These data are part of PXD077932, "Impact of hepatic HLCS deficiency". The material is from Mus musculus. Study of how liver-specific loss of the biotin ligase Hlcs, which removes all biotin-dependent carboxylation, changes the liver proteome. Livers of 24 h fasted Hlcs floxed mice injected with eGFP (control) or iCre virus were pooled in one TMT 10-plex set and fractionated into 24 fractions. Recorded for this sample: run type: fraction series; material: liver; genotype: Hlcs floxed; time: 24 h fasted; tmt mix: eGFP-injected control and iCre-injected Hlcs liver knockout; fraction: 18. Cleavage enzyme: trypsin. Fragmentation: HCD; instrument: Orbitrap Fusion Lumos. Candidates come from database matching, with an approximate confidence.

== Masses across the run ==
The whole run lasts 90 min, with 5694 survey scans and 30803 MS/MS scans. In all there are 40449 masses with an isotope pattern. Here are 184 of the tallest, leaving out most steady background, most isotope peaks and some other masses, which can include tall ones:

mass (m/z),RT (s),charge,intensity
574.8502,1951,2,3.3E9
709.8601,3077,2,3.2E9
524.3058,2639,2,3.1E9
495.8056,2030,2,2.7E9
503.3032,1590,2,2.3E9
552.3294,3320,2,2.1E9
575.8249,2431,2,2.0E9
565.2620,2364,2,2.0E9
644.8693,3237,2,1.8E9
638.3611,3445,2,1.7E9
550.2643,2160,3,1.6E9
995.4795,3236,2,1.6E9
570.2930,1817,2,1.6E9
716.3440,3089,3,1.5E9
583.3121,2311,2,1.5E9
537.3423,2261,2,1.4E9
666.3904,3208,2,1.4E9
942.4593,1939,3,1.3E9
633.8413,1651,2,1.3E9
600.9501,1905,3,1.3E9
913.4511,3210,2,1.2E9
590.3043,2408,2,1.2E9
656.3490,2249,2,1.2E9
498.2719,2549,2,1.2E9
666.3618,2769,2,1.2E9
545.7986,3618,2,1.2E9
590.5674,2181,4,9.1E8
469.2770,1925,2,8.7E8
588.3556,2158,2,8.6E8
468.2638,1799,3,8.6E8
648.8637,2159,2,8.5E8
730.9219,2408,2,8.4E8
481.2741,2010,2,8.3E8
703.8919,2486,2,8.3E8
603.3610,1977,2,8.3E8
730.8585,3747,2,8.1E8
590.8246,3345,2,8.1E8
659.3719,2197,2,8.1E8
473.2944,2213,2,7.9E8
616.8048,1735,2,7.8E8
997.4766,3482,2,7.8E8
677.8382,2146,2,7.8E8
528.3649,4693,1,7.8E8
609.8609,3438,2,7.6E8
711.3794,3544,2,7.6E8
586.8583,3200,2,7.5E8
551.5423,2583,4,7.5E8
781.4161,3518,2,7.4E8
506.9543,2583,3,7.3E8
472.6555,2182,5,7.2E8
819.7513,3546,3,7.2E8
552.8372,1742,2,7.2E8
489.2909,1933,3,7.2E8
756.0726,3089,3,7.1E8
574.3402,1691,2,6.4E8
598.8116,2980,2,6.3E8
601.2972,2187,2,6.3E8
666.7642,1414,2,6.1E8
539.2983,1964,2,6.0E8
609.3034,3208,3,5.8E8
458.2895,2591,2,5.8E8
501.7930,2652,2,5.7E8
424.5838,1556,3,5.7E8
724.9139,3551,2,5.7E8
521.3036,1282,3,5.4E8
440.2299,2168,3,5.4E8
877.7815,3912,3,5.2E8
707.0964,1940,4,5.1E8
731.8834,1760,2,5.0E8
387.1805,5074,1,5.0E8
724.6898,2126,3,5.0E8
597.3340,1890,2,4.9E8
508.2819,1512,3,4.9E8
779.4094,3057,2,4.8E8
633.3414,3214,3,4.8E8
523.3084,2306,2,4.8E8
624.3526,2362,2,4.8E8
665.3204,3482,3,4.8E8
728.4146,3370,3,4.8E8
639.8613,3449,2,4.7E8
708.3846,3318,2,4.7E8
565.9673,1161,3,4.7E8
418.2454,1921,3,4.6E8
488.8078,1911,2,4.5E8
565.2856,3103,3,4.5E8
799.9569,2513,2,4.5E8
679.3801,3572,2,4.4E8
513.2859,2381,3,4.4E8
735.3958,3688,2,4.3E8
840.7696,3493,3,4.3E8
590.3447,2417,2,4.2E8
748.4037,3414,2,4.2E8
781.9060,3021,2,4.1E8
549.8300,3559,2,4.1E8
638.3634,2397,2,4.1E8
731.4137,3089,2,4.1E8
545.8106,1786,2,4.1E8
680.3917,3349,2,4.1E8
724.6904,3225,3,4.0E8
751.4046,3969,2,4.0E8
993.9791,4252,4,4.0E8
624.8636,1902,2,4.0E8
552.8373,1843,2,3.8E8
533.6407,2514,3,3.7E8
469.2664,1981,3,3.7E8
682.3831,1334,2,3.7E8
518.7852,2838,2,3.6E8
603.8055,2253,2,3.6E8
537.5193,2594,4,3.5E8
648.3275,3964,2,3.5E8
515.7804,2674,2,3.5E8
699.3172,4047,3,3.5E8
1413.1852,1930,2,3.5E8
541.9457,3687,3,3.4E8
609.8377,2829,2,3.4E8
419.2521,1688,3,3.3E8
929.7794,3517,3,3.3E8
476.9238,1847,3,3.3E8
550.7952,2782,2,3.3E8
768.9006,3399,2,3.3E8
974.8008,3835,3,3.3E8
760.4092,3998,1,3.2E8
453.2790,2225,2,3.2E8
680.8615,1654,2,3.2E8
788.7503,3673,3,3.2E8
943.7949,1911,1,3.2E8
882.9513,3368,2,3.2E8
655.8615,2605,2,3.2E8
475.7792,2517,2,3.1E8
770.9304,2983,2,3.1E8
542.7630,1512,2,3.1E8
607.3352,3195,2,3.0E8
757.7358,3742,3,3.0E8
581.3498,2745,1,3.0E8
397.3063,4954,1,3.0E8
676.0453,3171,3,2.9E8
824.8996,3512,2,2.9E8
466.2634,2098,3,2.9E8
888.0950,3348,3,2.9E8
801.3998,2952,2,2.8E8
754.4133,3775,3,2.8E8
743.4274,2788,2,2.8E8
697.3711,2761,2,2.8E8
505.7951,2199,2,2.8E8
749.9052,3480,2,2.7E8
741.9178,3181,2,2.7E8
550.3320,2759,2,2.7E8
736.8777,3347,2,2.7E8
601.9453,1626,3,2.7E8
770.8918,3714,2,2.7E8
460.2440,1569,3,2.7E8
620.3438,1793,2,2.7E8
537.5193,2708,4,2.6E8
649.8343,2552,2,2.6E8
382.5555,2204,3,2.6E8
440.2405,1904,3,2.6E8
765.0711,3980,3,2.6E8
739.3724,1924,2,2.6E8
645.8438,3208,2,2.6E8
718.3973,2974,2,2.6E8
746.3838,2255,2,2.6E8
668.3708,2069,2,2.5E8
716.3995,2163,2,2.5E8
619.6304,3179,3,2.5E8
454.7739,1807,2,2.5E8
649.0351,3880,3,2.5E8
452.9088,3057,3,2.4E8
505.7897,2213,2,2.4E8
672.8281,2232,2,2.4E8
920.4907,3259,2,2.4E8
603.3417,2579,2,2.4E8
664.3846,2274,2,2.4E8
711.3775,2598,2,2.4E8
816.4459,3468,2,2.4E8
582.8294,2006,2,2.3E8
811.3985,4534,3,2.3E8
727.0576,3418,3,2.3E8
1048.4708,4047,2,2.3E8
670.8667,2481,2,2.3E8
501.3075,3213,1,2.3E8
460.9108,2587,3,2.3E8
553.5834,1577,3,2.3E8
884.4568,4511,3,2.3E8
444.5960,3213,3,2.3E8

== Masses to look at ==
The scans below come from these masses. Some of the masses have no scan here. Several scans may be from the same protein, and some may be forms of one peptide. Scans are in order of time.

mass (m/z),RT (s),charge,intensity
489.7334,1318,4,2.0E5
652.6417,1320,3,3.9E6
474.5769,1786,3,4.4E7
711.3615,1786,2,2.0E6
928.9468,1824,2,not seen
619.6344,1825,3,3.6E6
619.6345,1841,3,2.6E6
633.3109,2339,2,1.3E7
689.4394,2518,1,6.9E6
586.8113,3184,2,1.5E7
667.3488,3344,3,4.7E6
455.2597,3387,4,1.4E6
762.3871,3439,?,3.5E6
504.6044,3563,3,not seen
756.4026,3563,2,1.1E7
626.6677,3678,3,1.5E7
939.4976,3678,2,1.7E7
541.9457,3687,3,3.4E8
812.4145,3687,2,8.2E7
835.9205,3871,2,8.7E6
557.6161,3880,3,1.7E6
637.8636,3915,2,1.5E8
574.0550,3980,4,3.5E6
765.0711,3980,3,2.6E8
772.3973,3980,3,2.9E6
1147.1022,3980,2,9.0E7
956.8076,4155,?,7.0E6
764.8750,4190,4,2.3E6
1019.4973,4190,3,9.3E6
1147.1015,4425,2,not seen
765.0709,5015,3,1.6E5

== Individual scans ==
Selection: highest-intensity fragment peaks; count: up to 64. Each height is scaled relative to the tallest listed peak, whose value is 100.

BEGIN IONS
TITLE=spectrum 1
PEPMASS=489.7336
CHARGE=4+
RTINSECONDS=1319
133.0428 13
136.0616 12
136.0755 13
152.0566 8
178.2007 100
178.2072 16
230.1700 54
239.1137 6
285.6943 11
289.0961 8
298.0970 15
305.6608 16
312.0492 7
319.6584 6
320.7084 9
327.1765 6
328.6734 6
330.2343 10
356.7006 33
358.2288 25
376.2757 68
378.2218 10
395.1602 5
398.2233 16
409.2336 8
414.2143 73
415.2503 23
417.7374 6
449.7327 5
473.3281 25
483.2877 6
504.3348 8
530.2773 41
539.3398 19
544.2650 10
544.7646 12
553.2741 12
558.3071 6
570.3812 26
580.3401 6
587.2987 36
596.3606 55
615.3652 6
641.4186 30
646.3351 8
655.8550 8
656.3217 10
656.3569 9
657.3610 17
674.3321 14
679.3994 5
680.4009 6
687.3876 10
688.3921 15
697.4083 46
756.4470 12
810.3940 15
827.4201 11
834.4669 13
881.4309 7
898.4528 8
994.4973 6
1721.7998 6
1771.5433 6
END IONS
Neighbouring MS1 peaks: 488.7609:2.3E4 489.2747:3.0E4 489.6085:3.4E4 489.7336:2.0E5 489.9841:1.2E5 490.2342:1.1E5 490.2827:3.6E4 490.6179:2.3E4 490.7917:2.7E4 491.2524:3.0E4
Annotated peaks: y1 (376.2757); y2 (539.3398); y3 (596.3606); y4 (697.4083); y5 (834.4669); y5^2+ (417.7374); y6 (994.4973); b1 (358.2288); b2 (415.2503); b3 (530.2773); b4 (587.2987); b5 (674.3321); y4-H2O (679.3994); y7-NH3^2+ (553.2741); b2-NH3 (398.2233); b5-H2O (656.3217); a1 (330.2343); a5 (646.3351); imm. C(cam) (133.0428); imm. Y (136.0755); tag ion (230.1700)
Ranking: {"(tmt)-QGDGSC(cam)QC(cam)HTGYK(tmt)": "very high, 99%"}

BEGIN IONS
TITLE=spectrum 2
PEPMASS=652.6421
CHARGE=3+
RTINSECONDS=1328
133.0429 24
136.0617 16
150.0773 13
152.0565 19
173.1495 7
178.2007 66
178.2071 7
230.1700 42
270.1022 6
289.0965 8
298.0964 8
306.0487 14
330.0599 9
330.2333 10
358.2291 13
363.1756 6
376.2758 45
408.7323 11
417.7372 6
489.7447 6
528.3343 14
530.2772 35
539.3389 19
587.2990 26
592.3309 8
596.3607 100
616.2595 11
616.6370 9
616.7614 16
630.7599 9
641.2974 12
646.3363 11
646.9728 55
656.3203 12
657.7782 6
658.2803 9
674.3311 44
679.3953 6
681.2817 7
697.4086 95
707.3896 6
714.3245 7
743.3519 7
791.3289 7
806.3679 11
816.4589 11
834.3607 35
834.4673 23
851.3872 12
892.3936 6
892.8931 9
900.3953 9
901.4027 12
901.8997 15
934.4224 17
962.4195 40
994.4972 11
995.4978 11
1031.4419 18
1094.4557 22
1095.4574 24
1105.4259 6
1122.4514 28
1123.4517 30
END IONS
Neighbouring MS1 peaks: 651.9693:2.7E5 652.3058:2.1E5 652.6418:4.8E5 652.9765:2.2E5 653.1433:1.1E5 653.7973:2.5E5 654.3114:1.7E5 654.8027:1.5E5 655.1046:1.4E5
The same neutral mass as scan 1, at another charge and at about the same time. Recurring here: scan 1's b5, y1, y2, y3, y4, y5, y5^2+ and y6.
Annotated peaks: y1 (376.2758); y2 (539.3389); y3 (596.3607); y4 (697.4086); y5 (834.4673); y5^2+ (417.7372); y6 (994.4972); b1 (358.2291); b3 (530.2772); b4 (587.2990); b5 (674.3311); b6 (834.3607); b7 (962.4195); b8 (1122.4514); y4-H2O (679.3953); y5-H2O (816.4589); y5-H2O^2+ (408.7323); y12-NH3^2+ (791.3289); b5-H2O (656.3203); b8-NH3 (1105.4259); a1 (330.2333); a5 (646.3363); a6 (806.3679); a7 (934.4224); a8 (1094.4557); prec-NH3^3+ (646.9728); internal-C(cam)H-CO (270.1022); internal-C(cam)Q (289.0965); internal-C(cam)H (298.0964); imm. C(cam) (133.0429); tag ion (230.1700); y6 isotope (995.4978); a8 isotope (1095.4574); b8 isotope (1123.4517)
Ranking: {"(tmt)-QGDGSC(cam)QC(cam)HTGYK(tmt)": "very high, 99%"}

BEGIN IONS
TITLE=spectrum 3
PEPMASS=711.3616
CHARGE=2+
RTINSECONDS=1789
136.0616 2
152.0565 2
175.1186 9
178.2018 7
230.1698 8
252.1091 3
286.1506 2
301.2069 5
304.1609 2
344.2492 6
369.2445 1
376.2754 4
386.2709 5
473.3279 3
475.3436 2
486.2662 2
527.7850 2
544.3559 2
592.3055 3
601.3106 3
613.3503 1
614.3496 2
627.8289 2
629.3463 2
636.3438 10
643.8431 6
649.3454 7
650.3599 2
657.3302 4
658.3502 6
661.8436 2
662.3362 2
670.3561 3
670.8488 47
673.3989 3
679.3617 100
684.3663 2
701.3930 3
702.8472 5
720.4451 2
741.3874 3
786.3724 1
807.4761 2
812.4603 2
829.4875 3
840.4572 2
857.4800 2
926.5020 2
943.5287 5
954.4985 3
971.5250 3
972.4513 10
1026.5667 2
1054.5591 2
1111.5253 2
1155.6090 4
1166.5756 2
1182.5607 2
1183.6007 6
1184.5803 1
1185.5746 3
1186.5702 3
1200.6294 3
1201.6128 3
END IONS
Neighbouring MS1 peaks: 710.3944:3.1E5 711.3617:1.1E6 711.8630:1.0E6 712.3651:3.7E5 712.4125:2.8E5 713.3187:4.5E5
Annotated peaks: y1 (175.1186); y2 (304.1609); b1 (386.2709); b3 (701.3930); b5 (857.4800); b6 (971.5250); b6^2+ (486.2662); y2-H2O (286.1506); y6-CH4SO (657.3302); y7-CH4SO (786.3724); y8-CH4SO (972.4513); b3-NH3 (684.3663); b4-NH3 (741.3874); b5-NH3 (840.4572); b6-NH3 (954.4985); b7-CH4SO (1054.5591); b8-CH4SO (1183.6007); a2 (544.3559); a3 (673.3989); a5 (829.4875); a6 (943.5287); prec-CH4SO^2+ (679.3617); prec-NH3^2+ (702.8472); tag ion (230.1698)
Ranking: {"(tmt)-RWEGVNM(ox)ER": "high, 90%"}

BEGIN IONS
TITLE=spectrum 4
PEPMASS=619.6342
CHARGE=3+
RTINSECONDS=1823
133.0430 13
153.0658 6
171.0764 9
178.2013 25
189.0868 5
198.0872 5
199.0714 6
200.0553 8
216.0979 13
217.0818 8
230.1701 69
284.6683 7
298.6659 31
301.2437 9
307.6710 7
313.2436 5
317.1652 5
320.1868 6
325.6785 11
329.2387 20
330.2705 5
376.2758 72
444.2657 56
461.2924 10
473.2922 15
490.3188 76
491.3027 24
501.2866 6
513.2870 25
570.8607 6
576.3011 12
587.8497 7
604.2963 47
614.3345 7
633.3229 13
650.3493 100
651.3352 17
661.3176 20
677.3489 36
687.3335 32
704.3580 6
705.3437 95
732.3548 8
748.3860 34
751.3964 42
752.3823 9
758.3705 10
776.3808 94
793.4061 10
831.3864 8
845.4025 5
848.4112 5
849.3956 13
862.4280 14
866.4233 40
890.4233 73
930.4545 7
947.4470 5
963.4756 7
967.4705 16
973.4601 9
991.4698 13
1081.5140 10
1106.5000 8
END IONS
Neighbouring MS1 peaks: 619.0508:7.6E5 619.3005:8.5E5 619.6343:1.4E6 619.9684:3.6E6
Annotated peaks: y1 (376.2758); y2 (490.3188); y3 (650.3493); y3^2+ (325.6785); y4 (751.3964); y5 (866.4233); y6 (967.4705); y7 (1081.5140); b1 (329.2387); b2 (444.2657); b3 (604.2963); b4 (705.3437); b5 (776.3808); b6 (890.4233); b7 (991.4698); b8 (1106.5000); y2-NH3 (473.2922); y3-NH3 (633.3229); y3-NH3^2+ (317.1652); y5-H2O (848.4112); y5-NH3 (849.3956); b4-H2O (687.3335); b5-H2O (758.3705); b7-H2O (973.4601); a1 (301.2437); a3 (576.3011); a4 (677.3489); a5 (748.3860); a6 (862.4280); a7 (963.4756); internal-TN(deam)-CO (189.0868); internal-NT-H2O (198.0872); internal-TN(deam)-H2O (199.0714); internal-NT (216.0979); internal-TN(deam) (217.0818); imm. C(cam) (133.0430); tag ion (230.1701)
Ranking: {"(tmt)-VDC(cam)TANTN(deam)TC(cam)NK(tmt)": "very high, 98%"}

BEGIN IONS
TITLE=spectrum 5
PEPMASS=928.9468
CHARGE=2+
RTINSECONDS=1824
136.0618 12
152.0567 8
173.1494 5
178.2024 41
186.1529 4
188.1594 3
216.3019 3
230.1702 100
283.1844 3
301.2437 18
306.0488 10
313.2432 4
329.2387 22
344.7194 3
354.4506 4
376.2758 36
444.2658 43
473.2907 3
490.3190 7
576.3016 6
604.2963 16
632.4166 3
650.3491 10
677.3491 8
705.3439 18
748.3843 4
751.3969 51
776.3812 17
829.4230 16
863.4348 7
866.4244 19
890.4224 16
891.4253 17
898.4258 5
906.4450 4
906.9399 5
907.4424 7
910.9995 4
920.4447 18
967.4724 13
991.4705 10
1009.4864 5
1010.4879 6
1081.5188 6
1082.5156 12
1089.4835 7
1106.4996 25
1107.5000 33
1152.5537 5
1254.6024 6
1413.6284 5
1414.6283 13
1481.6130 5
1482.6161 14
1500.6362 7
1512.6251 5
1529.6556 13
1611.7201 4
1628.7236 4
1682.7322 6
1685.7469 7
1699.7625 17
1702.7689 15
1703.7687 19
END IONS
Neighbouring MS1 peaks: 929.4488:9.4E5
The same neutral mass as scan 4, in a different charge state and at about the same time. Recurring here: that scan's b8, y1, y2, y3, y4, y5, y6 and y7.
Annotated peaks: y1 (376.2758); y2 (490.3190); y3 (650.3491); y4 (751.3969); y5 (866.4244); y6 (967.4724); y7 (1081.5188); y8 (1152.5537); y10 (1413.6284); b1 (329.2387); b2 (444.2658); b3 (604.2963); b4 (705.3439); b5 (776.3812); b6 (890.4224); b7 (991.4705); b8 (1106.4996); b11 (1481.6130); y2-NH3 (473.2907); a1 (301.2437); a3 (576.3016); a4 (677.3491); a5 (748.3843); tag ion (230.1702); b6 isotope (891.4253); b8 isotope (1107.5000)
Ranking: {"(tmt)-VDC(cam)TANTN(deam)TC(cam)NK(tmt)": "very high, 99%"}

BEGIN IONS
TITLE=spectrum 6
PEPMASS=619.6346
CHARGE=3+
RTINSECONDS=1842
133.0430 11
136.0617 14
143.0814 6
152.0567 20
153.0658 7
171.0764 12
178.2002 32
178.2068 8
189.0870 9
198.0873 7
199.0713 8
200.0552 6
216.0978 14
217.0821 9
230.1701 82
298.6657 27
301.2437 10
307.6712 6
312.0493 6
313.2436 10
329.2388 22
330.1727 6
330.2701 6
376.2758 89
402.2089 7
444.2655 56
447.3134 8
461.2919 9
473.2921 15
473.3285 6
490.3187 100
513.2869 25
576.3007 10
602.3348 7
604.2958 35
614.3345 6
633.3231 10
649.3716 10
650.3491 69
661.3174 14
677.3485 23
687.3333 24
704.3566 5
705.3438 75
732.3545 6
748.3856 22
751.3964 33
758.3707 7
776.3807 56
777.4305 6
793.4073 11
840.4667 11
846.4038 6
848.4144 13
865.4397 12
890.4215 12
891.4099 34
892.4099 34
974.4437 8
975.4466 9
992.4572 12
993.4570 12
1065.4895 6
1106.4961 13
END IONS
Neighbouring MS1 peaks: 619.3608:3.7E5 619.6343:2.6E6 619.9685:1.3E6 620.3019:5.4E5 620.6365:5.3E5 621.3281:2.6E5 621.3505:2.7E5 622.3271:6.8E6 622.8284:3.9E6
The same precursor as scan 4 and at about the same time. A modification may sit on another residue here, which would move the fragments between the two sites. Recurring here: that scan's b3, b4, b5, b8, y1, y2, y3 and y4.
Annotated peaks: y1 (376.2758); y2 (490.3187); y3 (650.3491); y4 (751.3964); y5 (865.4397); b1 (329.2388); b2 (444.2655); b3 (604.2958); b4 (705.3438); b5 (776.3807); b6 (891.4099); b7 (992.4572); b8 (1106.4961); y2-NH3 (473.2921); y3-NH3 (633.3231); y5-NH3 (848.4144); b4-H2O (687.3333); b5-H2O (758.3707); b7-H2O (974.4437); a1 (301.2437); a3 (576.3007); a4 (677.3485); a5 (748.3856); internal-N(deam)T-CO (189.0870); internal-TN-H2O (198.0873); internal-N(deam)T-H2O (199.0713); internal-TN (216.0978); internal-N(deam)T (217.0821); imm. C(cam) (133.0430); tag ion (230.1701); b6 isotope (892.4099); b7-H2O isotope (975.4466); b7 isotope (993.4570)
Ranking: {"(tmt)-VDC(cam)TAN(deam)TNTC(cam)NK(tmt)": "high, 95%"}

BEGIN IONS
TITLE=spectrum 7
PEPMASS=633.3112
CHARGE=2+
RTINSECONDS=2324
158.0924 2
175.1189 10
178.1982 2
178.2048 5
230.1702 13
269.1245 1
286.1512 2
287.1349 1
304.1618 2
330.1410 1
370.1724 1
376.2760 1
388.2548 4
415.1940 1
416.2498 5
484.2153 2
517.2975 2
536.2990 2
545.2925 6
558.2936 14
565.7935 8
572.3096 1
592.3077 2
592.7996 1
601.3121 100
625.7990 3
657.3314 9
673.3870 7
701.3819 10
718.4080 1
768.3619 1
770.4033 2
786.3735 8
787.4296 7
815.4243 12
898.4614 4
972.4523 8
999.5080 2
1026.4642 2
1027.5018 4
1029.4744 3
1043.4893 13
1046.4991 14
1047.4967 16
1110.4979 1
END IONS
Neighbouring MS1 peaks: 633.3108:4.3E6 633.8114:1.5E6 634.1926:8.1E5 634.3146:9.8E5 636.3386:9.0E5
Relative to scan 3, this peptide measures about 156.10 Da lighter. Shared peaks include scan 3's y1 and y2. Moved by the same mass: that scan's b3 to 545.2925 (b2 here), b5 to 701.3819 (b4 here), b6 to 815.4243 (b5 here).
Annotated peaks: y1 (175.1189); y2 (304.1618); b1 (416.2498); b2 (545.2925); b4 (701.3819); b5 (815.4243); y1-NH3 (158.0924); y2-H2O (286.1512); y2-NH3 (287.1349); y6-CH4SO (657.3314); y7-CH4SO (786.3735); b6-CH4SO (898.4614); b7-CH4SO (1027.5018); a1 (388.2548); a2 (517.2975); a4 (673.3870); a5 (787.4296); prec-CH4SO^2+ (601.3121); tag ion (230.1702)
Ranking: {"(tmt)-WEGVNM(ox)ER": "very high, 99%"}

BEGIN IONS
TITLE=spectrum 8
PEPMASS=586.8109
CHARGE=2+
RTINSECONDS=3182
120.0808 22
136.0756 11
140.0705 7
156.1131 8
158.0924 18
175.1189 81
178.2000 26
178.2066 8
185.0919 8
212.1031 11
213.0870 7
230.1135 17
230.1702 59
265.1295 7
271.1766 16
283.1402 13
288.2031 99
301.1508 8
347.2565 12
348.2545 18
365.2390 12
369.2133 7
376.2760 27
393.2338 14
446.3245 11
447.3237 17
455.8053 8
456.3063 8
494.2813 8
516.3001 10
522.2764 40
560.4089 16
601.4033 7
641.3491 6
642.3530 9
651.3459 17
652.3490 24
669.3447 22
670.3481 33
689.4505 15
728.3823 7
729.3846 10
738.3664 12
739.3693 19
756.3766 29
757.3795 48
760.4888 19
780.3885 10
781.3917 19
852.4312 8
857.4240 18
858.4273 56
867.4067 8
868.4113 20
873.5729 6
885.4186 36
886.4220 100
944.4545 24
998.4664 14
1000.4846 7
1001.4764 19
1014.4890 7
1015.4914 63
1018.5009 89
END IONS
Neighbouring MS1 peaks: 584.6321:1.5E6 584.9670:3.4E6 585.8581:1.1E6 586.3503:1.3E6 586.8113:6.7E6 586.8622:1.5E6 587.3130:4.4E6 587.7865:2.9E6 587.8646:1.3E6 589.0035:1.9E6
Annotated peaks: y1 (175.1189); y2 (288.2031); y5 (651.3459); y6 (780.3885); b1 (393.2338); b2 (522.2764); b3 (669.3447); b4 (756.3766); b5 (885.4186); y1-NH3 (158.0924); y2-NH3 (271.1766); b4-H2O (738.3664); b5-H2O (867.4067); a1 (365.2390); a2 (494.2813); a3 (641.3491); a4 (728.3823); a5 (857.4240); imm. F (120.0808); imm. Y (136.0756); tag ion (230.1702)
Ranking: {"(tmt)-YEFSEIR": "very high, 99%"}

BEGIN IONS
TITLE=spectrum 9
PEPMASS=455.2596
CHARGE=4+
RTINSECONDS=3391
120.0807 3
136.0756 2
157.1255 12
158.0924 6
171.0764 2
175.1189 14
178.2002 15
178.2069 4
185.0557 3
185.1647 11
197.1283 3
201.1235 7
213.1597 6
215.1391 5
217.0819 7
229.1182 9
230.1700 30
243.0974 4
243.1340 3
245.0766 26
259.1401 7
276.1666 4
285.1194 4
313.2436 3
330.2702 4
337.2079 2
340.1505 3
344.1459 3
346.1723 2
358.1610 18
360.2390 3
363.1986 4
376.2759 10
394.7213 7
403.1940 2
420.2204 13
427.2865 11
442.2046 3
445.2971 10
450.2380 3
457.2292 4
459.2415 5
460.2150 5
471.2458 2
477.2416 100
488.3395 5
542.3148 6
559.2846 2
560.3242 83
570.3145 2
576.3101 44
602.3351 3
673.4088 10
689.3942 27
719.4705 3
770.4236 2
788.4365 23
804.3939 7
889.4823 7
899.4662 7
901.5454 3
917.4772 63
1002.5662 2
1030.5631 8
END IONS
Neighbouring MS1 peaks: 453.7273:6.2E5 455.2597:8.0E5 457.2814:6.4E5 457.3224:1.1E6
Annotated peaks: y1 (175.1189); y2 (276.1666); y3 (363.1986); y4 (420.2204); y5 (477.2416); y6 (576.3101); y7 (689.3942); y9 (901.5454); b2 (445.2971); b3 (560.3242); b4 (673.4088); b4^2+ (337.2079); b5 (788.4365); b5^2+ (394.7213); b6 (917.4772); b6^2+ (459.2415); b7 (1030.5631); y1-NH3 (158.0924); y2-NH3 (259.1401); y3-NH3 (346.1723); y4-NH3 (403.1940); y5-NH3 (460.2150); y6-NH3 (559.2846); b2-H2O (427.2865); b3-H2O (542.3148); b5-H2O (770.4236); b6-H2O (899.4662); b6-H2O^2+ (450.2380); a1 (330.2702); a6 (889.4823); a7 (1002.5662); internal-IV-CO (185.1647); internal-DI-CO (201.1235); internal-IV (213.1597); internal-EI-CO (215.1391); internal-DE-CO (217.0819); internal-DI (229.1182); internal-EI (243.1340); internal-DE (245.0766); internal-IDE-H2O (340.1505); internal-DID (344.1459); internal-IDE (358.1610); internal-DEIV (457.2292); internal-IDEI (471.2458); tag ion (230.1700)
Ranking: {"K(tmt)SDIDEIVLVGGSTR": "moderate, 70%", "(tmt)-KSDIDEIVLVGGSTR": "very low, 30%"}

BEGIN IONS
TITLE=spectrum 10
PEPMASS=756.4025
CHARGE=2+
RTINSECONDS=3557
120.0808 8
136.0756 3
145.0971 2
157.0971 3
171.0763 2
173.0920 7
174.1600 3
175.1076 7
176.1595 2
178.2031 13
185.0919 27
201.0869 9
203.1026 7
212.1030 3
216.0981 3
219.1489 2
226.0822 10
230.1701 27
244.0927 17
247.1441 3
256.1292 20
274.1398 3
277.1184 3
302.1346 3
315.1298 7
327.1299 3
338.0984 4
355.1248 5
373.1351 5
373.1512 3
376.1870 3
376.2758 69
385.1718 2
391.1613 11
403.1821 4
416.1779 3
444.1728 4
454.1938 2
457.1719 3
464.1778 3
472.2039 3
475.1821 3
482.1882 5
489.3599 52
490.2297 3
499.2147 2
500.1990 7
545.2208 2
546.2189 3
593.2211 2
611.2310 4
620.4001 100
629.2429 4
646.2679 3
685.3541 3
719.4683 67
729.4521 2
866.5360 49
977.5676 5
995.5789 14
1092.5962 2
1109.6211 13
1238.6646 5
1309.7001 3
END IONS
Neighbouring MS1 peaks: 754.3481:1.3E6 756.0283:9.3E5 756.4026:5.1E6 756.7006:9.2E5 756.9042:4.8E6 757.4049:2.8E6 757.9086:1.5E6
Annotated peaks: y1 (376.2758); y2 (489.3599); y3 (620.4001); y4 (719.4683); y5 (866.5360); y6 (995.5789); y7 (1109.6211); y8 (1238.6646); y9 (1309.7001); b2 (203.1026); b3 (274.1398); b4 (403.1821); b6 (646.2679); y6-H2O (977.5676); y7-NH3 (1092.5962); b2-H2O (185.0919); b3-H2O (256.1292); b4-H2O (385.1718); b5-H2O (499.2147); b5-NH3 (500.1990); b6-NH3 (629.2429); a2 (175.1076); internal-TA-CO (145.0971); internal-TA (173.0920); internal-AE (201.0869); internal-EN-CO (216.0981); internal-FV-CO (219.1489); internal-EN-H2O (226.0822); internal-EN (244.0927); internal-FV (247.1441); internal-EF (277.1184); internal-TAE (302.1346); internal-AEN (315.1298); internal-ENE-H2O (355.1248); internal-ENE (373.1351); internal-NEF-H2O (373.1512); internal-EFV (376.1870); internal-NEF (391.1613); internal-TAEN (416.1779); internal-AENE (444.1728); internal-NEFV (490.2297); imm. F (120.0808); tag ion (230.1701)
Ranking: {"TTAENEFVMLK(tmt)": "very high, 99%"}

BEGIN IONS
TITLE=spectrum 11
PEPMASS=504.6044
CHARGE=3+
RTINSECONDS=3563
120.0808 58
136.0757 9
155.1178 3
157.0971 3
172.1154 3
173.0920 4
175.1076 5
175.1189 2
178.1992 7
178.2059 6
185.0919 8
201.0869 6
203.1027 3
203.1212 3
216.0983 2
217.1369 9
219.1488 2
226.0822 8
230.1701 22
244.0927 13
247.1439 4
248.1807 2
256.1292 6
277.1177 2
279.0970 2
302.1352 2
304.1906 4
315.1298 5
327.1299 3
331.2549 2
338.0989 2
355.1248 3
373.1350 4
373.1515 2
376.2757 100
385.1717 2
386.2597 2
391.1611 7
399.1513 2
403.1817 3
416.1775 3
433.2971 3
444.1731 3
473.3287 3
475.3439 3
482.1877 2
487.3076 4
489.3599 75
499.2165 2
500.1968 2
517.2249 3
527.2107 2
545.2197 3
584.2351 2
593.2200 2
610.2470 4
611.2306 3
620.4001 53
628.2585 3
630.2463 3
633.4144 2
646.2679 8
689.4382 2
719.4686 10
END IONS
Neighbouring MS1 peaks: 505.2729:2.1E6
The same neutral mass as scan 10, at another charge and at about the same time. Recurring here: that scan's b2, b4, b6, y1, y2, y3 and y4.
Annotated peaks: y1 (376.2757); y2 (489.3599); y3 (620.4001); y4 (719.4686); b2 (203.1027); b4 (403.1817); b5 (517.2249); b6 (646.2679); b2-H2O (185.0919); b3-H2O (256.1292); b4-H2O (385.1717); b5-H2O (499.2165); b5-NH3 (500.1968); b6-H2O (628.2585); a2 (175.1076); internal-TA (173.0920); internal-AE (201.0869); internal-EN-CO (216.0983); internal-FV-CO (219.1488); internal-EN-H2O (226.0822); internal-EN (244.0927); internal-FV (247.1439); internal-EF (277.1177); internal-TAE (302.1352); internal-AEN (315.1298); internal-ENE-H2O (355.1248); internal-ENE (373.1350); internal-NEF-H2O (373.1515); internal-NEF (391.1611); internal-TAEN (416.1775); internal-AENE (444.1731); imm. F (120.0808); tag ion (230.1701)
Ranking: {"TTAENEFVMLK(tmt)": "very high, 99%"}

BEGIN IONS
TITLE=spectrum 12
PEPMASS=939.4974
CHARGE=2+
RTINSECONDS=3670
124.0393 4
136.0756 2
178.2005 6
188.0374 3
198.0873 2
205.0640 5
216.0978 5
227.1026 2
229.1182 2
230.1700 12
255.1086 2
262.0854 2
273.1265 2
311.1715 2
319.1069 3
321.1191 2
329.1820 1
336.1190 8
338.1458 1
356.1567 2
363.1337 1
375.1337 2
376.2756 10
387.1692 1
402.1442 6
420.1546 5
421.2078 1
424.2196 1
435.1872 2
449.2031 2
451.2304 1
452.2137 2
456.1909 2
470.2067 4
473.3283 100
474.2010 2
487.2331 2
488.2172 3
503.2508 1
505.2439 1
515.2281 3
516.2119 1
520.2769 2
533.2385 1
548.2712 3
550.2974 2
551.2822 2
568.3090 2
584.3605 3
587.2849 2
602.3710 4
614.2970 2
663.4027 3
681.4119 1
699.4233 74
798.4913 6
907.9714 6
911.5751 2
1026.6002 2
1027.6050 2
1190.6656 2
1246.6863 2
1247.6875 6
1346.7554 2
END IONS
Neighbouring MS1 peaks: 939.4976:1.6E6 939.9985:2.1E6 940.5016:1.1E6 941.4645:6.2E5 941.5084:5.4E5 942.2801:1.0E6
Annotated peaks: y1 (376.2756); y2 (473.3283); y3 (602.3710); y4 (699.4233); y5 (798.4913); y6 (911.5751); y7 (1026.6002); y9 (1246.6863); b2 (205.0640); b3 (319.1069); b4 (420.1546); b5 (533.2385); y3-H2O (584.3605); y4-H2O (681.4119); b3-CH4SO (255.1086); b4-CH4SO (356.1567); b4-H2O (402.1442); b5-H2O (515.2281); b5-NH3 (516.2119); b6-CH4SO (568.3090); b6-H2O (614.2970); a5 (505.2439); internal-NT-H2O (198.0873); internal-NT (216.0978); internal-PE (227.1026); internal-DL (229.1182); internal-M(ox)N (262.0854); internal-NTL-H2O (311.1715); internal-NTL (329.1820); internal-GYD (336.1190); internal-M(ox)NT (363.1337); internal-VGYD (435.1872); internal-GYDL (449.2031); imm. Y (136.0756); tag ion (230.1700); y7 isotope (1027.6050)
Ranking: {"GM(ox)NTLVGYDLVPEPK(tmt)": "very high, 99%"}

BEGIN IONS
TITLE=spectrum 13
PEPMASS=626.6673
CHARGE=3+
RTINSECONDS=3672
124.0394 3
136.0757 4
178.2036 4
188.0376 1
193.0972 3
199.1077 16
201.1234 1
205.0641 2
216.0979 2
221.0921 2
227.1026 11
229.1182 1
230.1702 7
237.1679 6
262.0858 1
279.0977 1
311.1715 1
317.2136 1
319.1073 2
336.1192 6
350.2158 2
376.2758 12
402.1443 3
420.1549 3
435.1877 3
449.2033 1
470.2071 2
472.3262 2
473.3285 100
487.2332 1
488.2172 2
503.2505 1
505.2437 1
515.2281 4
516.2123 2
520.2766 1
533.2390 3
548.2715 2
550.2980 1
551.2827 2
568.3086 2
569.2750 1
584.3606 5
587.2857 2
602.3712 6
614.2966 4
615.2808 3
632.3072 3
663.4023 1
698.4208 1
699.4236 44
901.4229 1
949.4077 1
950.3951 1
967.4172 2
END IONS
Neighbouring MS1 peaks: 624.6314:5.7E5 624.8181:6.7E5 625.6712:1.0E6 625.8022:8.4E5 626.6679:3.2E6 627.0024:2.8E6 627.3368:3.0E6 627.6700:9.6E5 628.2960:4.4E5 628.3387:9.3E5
Same neutral mass as scan 12, at another charge and at about the same time. The peaks in common include that scan's b2, b3, b4, b5, y1, y2, y3 and y4.
Annotated peaks: y1 (376.2758); y2 (473.3285); y2^2+ (237.1679); y3 (602.3712); y4 (699.4236); y4^2+ (350.2158); b2 (205.0641); b3 (319.1073); b4 (420.1549); b5 (533.2390); b6 (632.3072); b9 (967.4172); y3-H2O (584.3606); b4-H2O (402.1443); b5-H2O (515.2281); b5-NH3 (516.2123); b6-CH4SO (568.3086); b6-H2O (614.2966); b6-NH3 (615.2808); b9-H2O (949.4077); b9-NH3 (950.3951); a5 (505.2437); internal-GY-CO (193.0972); internal-PE-CO (199.1077); internal-DL-CO (201.1234); internal-NT (216.0979); internal-GY (221.0921); internal-PE (227.1026); internal-DL (229.1182); internal-M(ox)N (262.0858); internal-YD (279.0977); internal-GYD (336.1192); internal-VGYD (435.1877); internal-GYDL (449.2033); imm. Y (136.0757); tag ion (230.1702)
Ranking: {"GM(ox)NTLVGYDLVPEPK(tmt)": "very high, 99%"}

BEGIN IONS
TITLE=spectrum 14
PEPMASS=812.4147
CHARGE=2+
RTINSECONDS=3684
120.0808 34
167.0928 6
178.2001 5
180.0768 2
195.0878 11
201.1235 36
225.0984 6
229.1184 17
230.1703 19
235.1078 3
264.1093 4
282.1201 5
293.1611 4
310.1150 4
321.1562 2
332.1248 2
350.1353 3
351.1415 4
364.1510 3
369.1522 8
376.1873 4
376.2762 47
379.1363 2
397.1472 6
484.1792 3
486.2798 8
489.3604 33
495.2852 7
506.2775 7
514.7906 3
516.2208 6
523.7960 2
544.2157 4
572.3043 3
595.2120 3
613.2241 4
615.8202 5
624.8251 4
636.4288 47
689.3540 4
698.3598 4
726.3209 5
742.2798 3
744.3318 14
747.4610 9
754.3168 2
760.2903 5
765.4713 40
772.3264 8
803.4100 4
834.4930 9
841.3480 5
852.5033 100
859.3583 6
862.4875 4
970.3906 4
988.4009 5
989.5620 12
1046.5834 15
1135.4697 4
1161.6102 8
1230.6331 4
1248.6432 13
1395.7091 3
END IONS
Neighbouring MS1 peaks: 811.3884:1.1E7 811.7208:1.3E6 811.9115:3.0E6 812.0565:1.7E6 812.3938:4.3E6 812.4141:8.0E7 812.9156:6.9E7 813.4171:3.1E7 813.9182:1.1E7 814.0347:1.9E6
Annotated peaks: y1 (376.2762); y2 (489.3604); y3 (636.4288); y4 (765.4713); y5 (852.5033); y6 (989.5620); y6^2+ (495.2852); y7 (1046.5834); y7^2+ (523.7960); y8 (1161.6102); y9 (1248.6432); y9^2+ (624.8251); y10 (1395.7091); y10^2+ (698.3598); b2 (229.1184); b3 (376.1873); b7 (772.3264); b8 (859.3583); b9 (988.4009); b10 (1135.4697); y4-H2O (747.4610); y5-H2O (834.4930); y6-H2O^2+ (486.2798); y7-H2O^2+ (514.7906); y8-H2O^2+ (572.3043); y9-H2O (1230.6331); y9-H2O^2+ (615.8202); y10-H2O^2+ (689.3540); b7-H2O (754.3168); b8-H2O (841.3480); b9-H2O (970.3906); a2 (201.1235); a7 (744.3318); prec-H2O^2+ (803.4100); internal-GH-CO (167.0928); internal-GH (195.0878); internal-HS (225.0984); internal-FS (235.1078); internal-GHS-H2O (264.1093); internal-GHS (282.1201); internal-DGH (310.1150); internal-FSD-H2O (332.1248); internal-FSD (350.1353); internal-SEF (364.1510); internal-SDGH (397.1472); imm. F (120.0808); tag ion (230.1703)
Ranking: {"DLFSDGHSEFLK(tmt)": "very high, 99%"}

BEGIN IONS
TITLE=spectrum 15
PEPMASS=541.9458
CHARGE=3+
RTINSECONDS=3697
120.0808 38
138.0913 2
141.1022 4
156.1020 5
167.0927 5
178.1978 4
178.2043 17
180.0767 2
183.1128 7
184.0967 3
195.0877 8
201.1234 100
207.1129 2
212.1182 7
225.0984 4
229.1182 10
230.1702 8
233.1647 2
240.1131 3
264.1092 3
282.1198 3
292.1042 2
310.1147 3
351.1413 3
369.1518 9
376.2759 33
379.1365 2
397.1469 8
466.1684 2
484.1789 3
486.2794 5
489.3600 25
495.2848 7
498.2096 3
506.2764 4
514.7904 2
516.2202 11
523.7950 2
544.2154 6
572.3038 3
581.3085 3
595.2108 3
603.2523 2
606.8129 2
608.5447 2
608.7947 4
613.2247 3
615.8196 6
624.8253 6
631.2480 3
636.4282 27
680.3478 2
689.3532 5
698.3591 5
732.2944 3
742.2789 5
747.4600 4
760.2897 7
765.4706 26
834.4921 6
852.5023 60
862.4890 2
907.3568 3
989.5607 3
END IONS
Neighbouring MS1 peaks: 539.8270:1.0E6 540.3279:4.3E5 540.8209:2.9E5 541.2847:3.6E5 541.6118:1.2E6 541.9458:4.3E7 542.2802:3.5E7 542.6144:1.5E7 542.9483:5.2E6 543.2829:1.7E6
The same neutral mass as scan 14, in a different charge state and at about the same time. The peaks in common include scan 14's y3, y4, y5, y6, y6^2+, y7^2+, y9^2+ and y10^2+.
Annotated peaks: y1 (376.2759); y2 (489.3600); y3 (636.4282); y4 (765.4706); y5 (852.5023); y6 (989.5607); y6^2+ (495.2848); y7^2+ (523.7950); y8^2+ (581.3085); y9^2+ (624.8253); y10^2+ (698.3591); b2 (229.1182); y4-H2O (747.4600); y5-H2O (834.4921); y6-H2O^2+ (486.2794); y7-H2O^2+ (514.7904); y8-H2O^2+ (572.3038); y9-H2O^2+ (615.8196); y10-H2O^2+ (689.3532); a2 (201.1234); internal-GH-CO (167.0927); internal-GH (195.0877); internal-HS (225.0984); internal-GHS-H2O (264.1092); internal-GHS (282.1198); internal-DGH (310.1147); internal-SDGH (397.1469); imm. F (120.0808); tag ion (230.1702)
Ranking: {"DLFSDGHSEFLK(tmt)": "very high, 99%"}

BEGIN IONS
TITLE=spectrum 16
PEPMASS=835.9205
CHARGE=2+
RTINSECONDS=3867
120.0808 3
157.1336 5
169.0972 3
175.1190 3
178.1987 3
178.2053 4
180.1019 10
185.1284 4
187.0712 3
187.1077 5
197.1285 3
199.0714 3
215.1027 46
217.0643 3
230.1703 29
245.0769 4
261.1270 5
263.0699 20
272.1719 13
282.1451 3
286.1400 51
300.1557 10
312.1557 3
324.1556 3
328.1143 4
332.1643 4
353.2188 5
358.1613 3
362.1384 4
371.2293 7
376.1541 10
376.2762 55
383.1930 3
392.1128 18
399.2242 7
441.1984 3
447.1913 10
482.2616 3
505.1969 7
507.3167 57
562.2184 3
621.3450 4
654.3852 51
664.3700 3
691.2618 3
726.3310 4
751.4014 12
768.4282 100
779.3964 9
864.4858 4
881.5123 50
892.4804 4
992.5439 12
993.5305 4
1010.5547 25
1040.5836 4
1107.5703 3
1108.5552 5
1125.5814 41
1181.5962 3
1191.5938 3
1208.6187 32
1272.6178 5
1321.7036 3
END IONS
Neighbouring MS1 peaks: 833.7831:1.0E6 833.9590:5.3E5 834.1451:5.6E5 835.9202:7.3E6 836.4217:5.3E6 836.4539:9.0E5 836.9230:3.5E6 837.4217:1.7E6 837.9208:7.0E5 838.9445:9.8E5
Annotated peaks: y1 (376.2762); y2 (507.3167); y3 (654.3852); y4 (768.4282); y5 (881.5123); y6 (1010.5547); y7 (1125.5814); y8 (1272.6178); b2 (215.1027); b3 (286.1400); b4 (399.2242); y4-NH3 (751.4014); y5-NH3 (864.4858); y6-H2O (992.5439); y6-NH3 (993.5305); y7-H2O (1107.5703); y7-NH3 (1108.5552); y8-CH4SO (1208.6187); y9-CH4SO (1321.7036); b5-CH4SO (482.2616); b7-CH4SO (726.3310); a2 (187.1077); a4 (371.2293); internal-AL-CO (157.1336); internal-AL (185.1284); internal-DA (187.0712); internal-DE (245.0769); internal-LM(ox) (261.1270); internal-M(ox)D (263.0699); internal-DAL (300.1557); internal-ALM(ox) (332.1643); internal-DEI (358.1613); internal-LM(ox)D (376.1541); internal-M(ox)DE (392.1128); internal-DALM(ox) (447.1913); internal-LM(ox)DE (505.1969); imm. F (120.0808); tag ion (230.1703)
Ranking: {"VDALM(ox)DEINFMK(tmt)": "very high, 99%"}

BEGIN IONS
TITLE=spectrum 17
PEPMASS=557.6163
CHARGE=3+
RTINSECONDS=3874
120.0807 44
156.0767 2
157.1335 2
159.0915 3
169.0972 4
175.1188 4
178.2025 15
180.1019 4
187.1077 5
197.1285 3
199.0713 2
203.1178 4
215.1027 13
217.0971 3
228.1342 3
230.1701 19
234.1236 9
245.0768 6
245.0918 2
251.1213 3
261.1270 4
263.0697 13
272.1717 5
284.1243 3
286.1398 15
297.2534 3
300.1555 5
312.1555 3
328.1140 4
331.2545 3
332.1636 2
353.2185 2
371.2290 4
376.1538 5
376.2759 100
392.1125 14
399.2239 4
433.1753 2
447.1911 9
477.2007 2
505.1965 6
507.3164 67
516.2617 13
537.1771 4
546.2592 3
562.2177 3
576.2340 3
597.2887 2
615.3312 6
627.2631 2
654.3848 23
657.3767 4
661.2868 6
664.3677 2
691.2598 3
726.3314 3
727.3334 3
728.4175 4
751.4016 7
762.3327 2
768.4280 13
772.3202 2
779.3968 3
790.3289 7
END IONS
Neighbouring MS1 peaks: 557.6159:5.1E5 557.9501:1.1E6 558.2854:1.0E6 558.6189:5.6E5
The same neutral mass as scan 16, in a different charge state and at about the same time. The peaks in common include scan 16's b2, b3, b4, y1, y2, y3 and y4.
Annotated peaks: y1 (376.2759); y2 (507.3164); y3 (654.3848); y4 (768.4280); b2 (215.1027); b3 (286.1398); b4 (399.2239); b5 (546.2592); b6 (661.2868); b7 (790.3289); y4-NH3 (751.4016); b6-CH4SO (597.2887); b7-CH4SO (726.3314); b7-H2O (772.3202); a2 (187.1077); a4 (371.2290); a7 (762.3327); internal-IN (228.1342); internal-DE (245.0768); internal-LM(ox) (261.1270); internal-M(ox)D (263.0697); internal-DAL (300.1555); internal-ALM(ox) (332.1636); internal-LM(ox)D (376.1538); internal-M(ox)DE (392.1125); internal-DALM(ox) (447.1911); internal-LM(ox)DE (505.1965); imm. F (120.0807); tag ion (230.1701)
Ranking: {"VDALM(ox)DEINFMK(tmt)": "very high, 99%"}

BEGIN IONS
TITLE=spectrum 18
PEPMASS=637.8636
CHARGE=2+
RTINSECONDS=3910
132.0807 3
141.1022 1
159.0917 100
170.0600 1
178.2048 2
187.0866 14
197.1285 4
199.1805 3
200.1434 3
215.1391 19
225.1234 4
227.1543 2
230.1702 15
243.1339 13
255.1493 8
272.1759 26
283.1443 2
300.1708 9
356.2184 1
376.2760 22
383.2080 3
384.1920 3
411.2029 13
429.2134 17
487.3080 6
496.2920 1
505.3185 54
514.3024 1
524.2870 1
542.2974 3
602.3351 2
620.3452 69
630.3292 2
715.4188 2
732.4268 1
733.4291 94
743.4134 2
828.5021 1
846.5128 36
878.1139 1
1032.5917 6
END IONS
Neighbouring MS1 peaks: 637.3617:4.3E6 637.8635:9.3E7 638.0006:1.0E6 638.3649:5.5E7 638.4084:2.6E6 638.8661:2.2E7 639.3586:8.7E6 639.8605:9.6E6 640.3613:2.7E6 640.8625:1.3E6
Annotated peaks: y1 (376.2760); y2 (505.3185); y3 (620.3452); y4 (733.4291); y5 (846.5128); y6 (1032.5917); b2 (243.1339); b3 (429.2134); b4 (542.2974); y2-H2O (487.3080); y3-H2O (602.3351); y4-H2O (715.4188); y5-H2O (828.5021); b2-H2O (225.1234); b3-H2O (411.2029); b4-H2O (524.2870); a2 (215.1391); a4 (514.3024); internal-LW-CO (272.1759); internal-LW (300.1708); imm. W (159.0917); tag ion (230.1702)
Ranking: {"ELWIIDEK(tmt)": "very high, 99%"}

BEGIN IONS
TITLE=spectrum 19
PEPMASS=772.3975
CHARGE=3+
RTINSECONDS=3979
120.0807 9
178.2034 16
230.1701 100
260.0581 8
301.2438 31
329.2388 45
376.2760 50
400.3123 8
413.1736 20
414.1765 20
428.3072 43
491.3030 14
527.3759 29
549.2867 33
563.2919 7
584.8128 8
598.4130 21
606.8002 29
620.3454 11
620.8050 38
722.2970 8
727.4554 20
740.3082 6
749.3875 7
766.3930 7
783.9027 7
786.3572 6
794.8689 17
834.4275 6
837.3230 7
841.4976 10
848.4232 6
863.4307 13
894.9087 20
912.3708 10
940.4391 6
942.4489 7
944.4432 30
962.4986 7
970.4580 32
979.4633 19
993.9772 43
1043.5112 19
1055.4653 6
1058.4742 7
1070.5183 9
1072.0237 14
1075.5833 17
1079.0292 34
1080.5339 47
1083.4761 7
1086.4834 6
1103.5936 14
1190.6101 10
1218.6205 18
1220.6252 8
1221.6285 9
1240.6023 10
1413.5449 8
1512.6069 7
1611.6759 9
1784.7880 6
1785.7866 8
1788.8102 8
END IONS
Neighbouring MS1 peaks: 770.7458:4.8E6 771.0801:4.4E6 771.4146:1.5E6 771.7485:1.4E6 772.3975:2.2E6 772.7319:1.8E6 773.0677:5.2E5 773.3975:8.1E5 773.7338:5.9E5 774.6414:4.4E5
Annotated peaks: y1 (376.2760); y2 (491.3030); y3 (620.3454); y4 (749.3875); y5 (863.4307); y6 (962.4986); y7 (1075.5833); y8^2+ (606.8002); y11^2+ (794.8689); y13 (1788.8102); y13^2+ (894.9087); y14^2+ (944.4432); y15^2+ (993.9772); b1 (329.2388); b2 (428.3072); b3 (527.3759); b4 (598.4130); b5 (727.4554); b6 (841.4976); b8 (1103.5936); b9 (1240.6023); y11-NH3^2+ (786.3572); a1 (301.2438); a2 (400.3123); prec-H2O^3+ (766.3930); imm. F (120.0807); tag ion (230.1701)
Ranking: {"(tmt)-VVVAENFDDIVNEEDK(tmt) + a sodium ion in place of a proton (+21.982 Da) (site open)": "high, 90%"}

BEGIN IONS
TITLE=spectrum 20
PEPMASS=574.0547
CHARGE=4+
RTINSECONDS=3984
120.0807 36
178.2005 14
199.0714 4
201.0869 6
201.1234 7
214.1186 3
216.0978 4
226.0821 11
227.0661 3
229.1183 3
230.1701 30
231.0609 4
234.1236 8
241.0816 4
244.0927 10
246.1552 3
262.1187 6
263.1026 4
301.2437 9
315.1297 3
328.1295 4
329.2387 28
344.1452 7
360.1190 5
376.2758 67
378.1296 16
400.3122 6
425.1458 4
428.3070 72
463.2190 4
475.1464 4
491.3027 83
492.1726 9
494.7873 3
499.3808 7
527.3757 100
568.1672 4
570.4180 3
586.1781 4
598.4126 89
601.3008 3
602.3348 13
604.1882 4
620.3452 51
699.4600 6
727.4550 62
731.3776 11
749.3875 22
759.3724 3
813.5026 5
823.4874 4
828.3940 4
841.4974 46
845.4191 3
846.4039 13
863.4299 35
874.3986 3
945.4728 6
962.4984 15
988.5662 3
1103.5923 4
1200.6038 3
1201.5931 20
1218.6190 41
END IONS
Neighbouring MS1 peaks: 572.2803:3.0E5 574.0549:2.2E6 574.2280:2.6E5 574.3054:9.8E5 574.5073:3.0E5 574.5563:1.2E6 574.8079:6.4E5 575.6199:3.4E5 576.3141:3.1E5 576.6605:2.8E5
Compared with scan 19, this peptide measures about 21.98 Da lighter. Shared peaks include scan 19's b6, b8, y1, y2, y3, y4, y5 and y6. Shifted by that mass: scan 19's b9 to 1218.6190.
Annotated peaks: y1 (376.2758); y2 (491.3027); y2^2+ (246.1552); y3 (620.3452); y4 (749.3875); y5 (863.4299); y6 (962.4984); b1 (329.2387); b2 (428.3070); b3 (527.3757); b4 (598.4126); b5 (727.4550); b6 (841.4974); b7 (988.5662); b8 (1103.5923); b9 (1218.6190); y3-H2O (602.3348); y4-H2O (731.3776); y5-H2O (845.4191); y5-NH3 (846.4039); y6-NH3 (945.4728); b6-H2O (823.4874); b9-H2O (1200.6038); b9-NH3 (1201.5931); a1 (301.2437); a2 (400.3122); a3 (499.3808); a4 (570.4180); a5 (699.4600); a6 (813.5026); internal-AE (201.0869); internal-DI-CO (201.1234); internal-VN (214.1186); internal-EN-CO (216.0978); internal-EN-H2O (226.0821); internal-DI (229.1183); internal-DD (231.0609); internal-NF-CO (234.1236); internal-EN (244.0927); internal-NF (262.1187); internal-FD (263.1026); internal-AEN (315.1297); internal-DDI (344.1452); internal-FDD (378.1296); internal-NFDD (492.1726); imm. F (120.0807); tag ion (230.1701)
Ranking: {"(tmt)-VVVAENFDDIVNEEDK(tmt)": "very high, 99%"}

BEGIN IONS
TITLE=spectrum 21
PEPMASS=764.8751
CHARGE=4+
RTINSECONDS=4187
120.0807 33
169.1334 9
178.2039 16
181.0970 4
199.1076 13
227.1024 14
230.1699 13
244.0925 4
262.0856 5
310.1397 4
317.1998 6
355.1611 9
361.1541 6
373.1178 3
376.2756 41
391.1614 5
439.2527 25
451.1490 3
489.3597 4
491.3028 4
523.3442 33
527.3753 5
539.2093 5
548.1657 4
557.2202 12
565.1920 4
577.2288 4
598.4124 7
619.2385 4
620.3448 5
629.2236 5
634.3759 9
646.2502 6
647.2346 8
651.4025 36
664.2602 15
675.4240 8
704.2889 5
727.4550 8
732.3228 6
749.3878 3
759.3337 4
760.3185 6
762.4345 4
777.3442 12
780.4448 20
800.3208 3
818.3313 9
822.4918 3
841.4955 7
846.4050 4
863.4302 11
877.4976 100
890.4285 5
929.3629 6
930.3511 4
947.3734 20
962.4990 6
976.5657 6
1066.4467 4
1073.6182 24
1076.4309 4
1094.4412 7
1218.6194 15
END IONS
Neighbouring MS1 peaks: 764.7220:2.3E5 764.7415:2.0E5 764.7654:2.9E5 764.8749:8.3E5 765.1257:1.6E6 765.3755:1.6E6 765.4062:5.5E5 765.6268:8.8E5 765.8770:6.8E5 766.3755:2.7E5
Annotated peaks: y1 (376.2756); y2 (523.3442); y3 (651.4025); y4 (780.4448); y5 (877.4976); y5^2+ (439.2527); y6 (976.5657); y7 (1073.6182); y12^2+ (863.4302); b4 (451.1490); b5 (565.1920); b6 (664.2602); b7 (777.3442); b8 (890.4285); y3-NH3 (634.3759); y4-H2O (762.4345); b5-NH3 (548.1657); b6-H2O (646.2502); b6-NH3 (647.2346); b7-H2O (759.3337); b7-NH3 (760.3185); internal-PT-H2O (181.0970); internal-PT (199.1076); internal-PE (227.1024); internal-NE (244.0925); internal-M(ox)N (262.0856); internal-PEQ (355.1611); internal-M(ox)NV (361.1541); internal-FNE (391.1614); internal-PTEGGD (557.2202); imm. F (120.0807); tag ion (230.1699)
Ranking: {"SSEM(ox)NVLIPTEGGDFNEFPVPEQFK(tmt)": "very high, 99%"}

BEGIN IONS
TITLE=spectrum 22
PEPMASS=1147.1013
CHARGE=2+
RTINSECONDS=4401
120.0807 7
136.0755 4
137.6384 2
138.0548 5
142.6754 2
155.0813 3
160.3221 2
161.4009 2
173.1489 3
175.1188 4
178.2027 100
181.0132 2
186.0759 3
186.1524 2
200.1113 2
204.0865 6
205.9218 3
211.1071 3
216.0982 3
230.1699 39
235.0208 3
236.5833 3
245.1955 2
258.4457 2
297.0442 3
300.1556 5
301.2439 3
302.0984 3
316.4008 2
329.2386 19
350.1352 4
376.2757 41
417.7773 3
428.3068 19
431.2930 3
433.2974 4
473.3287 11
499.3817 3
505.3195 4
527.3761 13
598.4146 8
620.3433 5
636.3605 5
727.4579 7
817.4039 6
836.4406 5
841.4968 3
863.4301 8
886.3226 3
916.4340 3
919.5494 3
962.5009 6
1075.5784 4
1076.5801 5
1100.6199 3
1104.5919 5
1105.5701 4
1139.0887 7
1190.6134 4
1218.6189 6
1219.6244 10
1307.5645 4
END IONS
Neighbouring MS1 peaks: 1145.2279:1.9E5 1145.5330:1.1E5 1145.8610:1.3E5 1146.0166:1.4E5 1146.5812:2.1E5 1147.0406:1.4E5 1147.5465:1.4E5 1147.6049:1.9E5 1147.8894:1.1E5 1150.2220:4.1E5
Same neutral mass as scan 20, at another charge, but 7 min later. Recurring here: scan 20's b4, b5, b6, b9, y1, y3, y5 and y6.
Annotated peaks: y1 (376.2757); y3 (620.3433); y5 (863.4301); y6 (962.5009); y7 (1075.5784); y8 (1190.6134); b1 (329.2386); b2 (428.3068); b3 (527.3761); b4 (598.4146); b5 (727.4579); b6 (841.4968); b9 (1218.6189); a1 (301.2439); a3 (499.3817); internal-VAE (300.1556); imm. F (120.0807); tag ion (230.1699)
Ranking: {"(tmt)-VVVAENFDDIVNEEDK(tmt)": "very high, 99%"}

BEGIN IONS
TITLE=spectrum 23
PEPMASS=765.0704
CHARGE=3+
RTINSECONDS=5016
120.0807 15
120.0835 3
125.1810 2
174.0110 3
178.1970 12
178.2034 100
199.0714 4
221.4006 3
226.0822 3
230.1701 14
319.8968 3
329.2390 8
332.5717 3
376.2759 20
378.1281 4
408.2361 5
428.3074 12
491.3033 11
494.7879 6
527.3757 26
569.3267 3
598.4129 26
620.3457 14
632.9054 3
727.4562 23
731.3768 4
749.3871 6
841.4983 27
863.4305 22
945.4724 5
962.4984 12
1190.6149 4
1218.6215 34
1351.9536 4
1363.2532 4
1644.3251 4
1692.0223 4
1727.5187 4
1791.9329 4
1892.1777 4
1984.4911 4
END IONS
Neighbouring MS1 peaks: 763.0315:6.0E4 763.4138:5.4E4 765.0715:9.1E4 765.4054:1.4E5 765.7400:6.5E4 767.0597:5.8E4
The same neutral mass as scan 20, at another charge, but 17 min later. Shared peaks include scan 20's b6, b9, y1, y2, y3, y4, y5 and y6.
Annotated peaks: y1 (376.2759); y2 (491.3033); y3 (620.3457); y4 (749.3871); y5 (863.4305); y6 (962.4984); y8 (1190.6149); b1 (329.2390); b2 (428.3074); b3 (527.3757); b4 (598.4129); b5 (727.4562); b6 (841.4983); b9 (1218.6215); y4-H2O (731.3768); y6-NH3 (945.4724); internal-FDD (378.1281); imm. F (120.0807); tag ion (230.1701)
Ranking: {"(tmt)-VVVAENFDDIVNEEDK(tmt)": "very high, 99%"}

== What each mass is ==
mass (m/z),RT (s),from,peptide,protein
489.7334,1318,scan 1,(tmt)-QGDGSC(cam)QC(cam)HTGYK(tmt),Creld2
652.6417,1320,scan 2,(tmt)-QGDGSC(cam)QC(cam)HTGYK(tmt),Creld2
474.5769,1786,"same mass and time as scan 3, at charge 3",(tmt)-RWEGVNM(ox)ER,Etfdh
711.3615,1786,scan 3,(tmt)-RWEGVNM(ox)ER,Etfdh
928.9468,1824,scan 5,(tmt)-VDC(cam)TANTN(deam)TC(cam)NK(tmt),Pdia3
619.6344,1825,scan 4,(tmt)-VDC(cam)TANTN(deam)TC(cam)NK(tmt),Pdia3
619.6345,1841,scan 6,(tmt)-VDC(cam)TAN(deam)TNTC(cam)NK(tmt),Pdia3
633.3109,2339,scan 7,(tmt)-WEGVNM(ox)ER,Etfdh
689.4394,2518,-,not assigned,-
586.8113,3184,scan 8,(tmt)-YEFSEIR,Creld2
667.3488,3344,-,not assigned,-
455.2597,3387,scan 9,K(tmt)SDIDEIVLVGGSTR (site uncertain),Hspa5
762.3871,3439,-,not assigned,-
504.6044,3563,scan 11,TTAENEFVMLK(tmt),"Krt5 (or a close relative), a contaminant"
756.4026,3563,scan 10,TTAENEFVMLK(tmt),"Krt5 (or a close relative), a contaminant"
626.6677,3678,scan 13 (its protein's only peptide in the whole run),GM(ox)NTLVGYDLVPEPK(tmt),Cox5a (rests on one peptide)
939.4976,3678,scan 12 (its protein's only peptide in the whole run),GM(ox)NTLVGYDLVPEPK(tmt),Cox5a (rests on one peptide)
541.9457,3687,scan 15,DLFSDGHSEFLK(tmt),Pdia3
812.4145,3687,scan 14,DLFSDGHSEFLK(tmt),Pdia3
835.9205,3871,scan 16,VDALM(ox)DEINFMK(tmt),"Krt5 (or a close relative), a contaminant"
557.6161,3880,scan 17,VDALM(ox)DEINFMK(tmt),"Krt5 (or a close relative), a contaminant"
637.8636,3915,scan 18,ELWIIDEK(tmt),Etfdh
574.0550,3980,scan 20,(tmt)-VVVAENFDDIVNEEDK(tmt),Pdia3
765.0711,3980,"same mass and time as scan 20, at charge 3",(tmt)-VVVAENFDDIVNEEDK(tmt),Pdia3
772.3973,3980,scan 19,"(tmt)-VVVAENFDDIVNEEDK(tmt) and a sodium ion in place of a proton (+21.982 Da), position not fixed by the fragments",Pdia3
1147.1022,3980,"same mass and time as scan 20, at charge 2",(tmt)-VVVAENFDDIVNEEDK(tmt),Pdia3
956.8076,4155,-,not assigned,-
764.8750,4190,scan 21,SSEM(ox)NVLIPTEGGDFNEFPVPEQFK(tmt),Cap1
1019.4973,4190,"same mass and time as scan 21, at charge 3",SSEM(ox)NVLIPTEGGDFNEFPVPEQFK(tmt),Cap1
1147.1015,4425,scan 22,(tmt)-VVVAENFDDIVNEEDK(tmt),Pdia3
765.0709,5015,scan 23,(tmt)-VVVAENFDDIVNEEDK(tmt),Pdia3

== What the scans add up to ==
- Scans 1, 2 and 8: 2 peptides of Protein disulfide isomerase Creld2 (Creld2, Q9CYA0). These scans cover residues 66-72 and 159-171 of its 350 residues.
- Scans 3, 7 and 18: 3 peptides of Electron transfer flavoprotein-ubiquinone oxidoreductase, mitochondrial (Etfdh, Q921G7). These scans cover residues 55-63 and 276-283 of its 616 residues.
- Scans 4, 5, 6, 14, 15, 19, 20, 22 and 23: 3 peptides of Protein disulfide-isomerase A3 (Pdia3, P27773). These scans cover residues 83-94, 162-173 and 380-395 of its 505 residues.
- Scans 10, 11, 16 and 17: 2 peptides of Keratin, type II cytoskeletal 5 (Krt5, Q922U2), a common contaminant. These scans cover residues 260-270 and 287-298 of its 580 residues.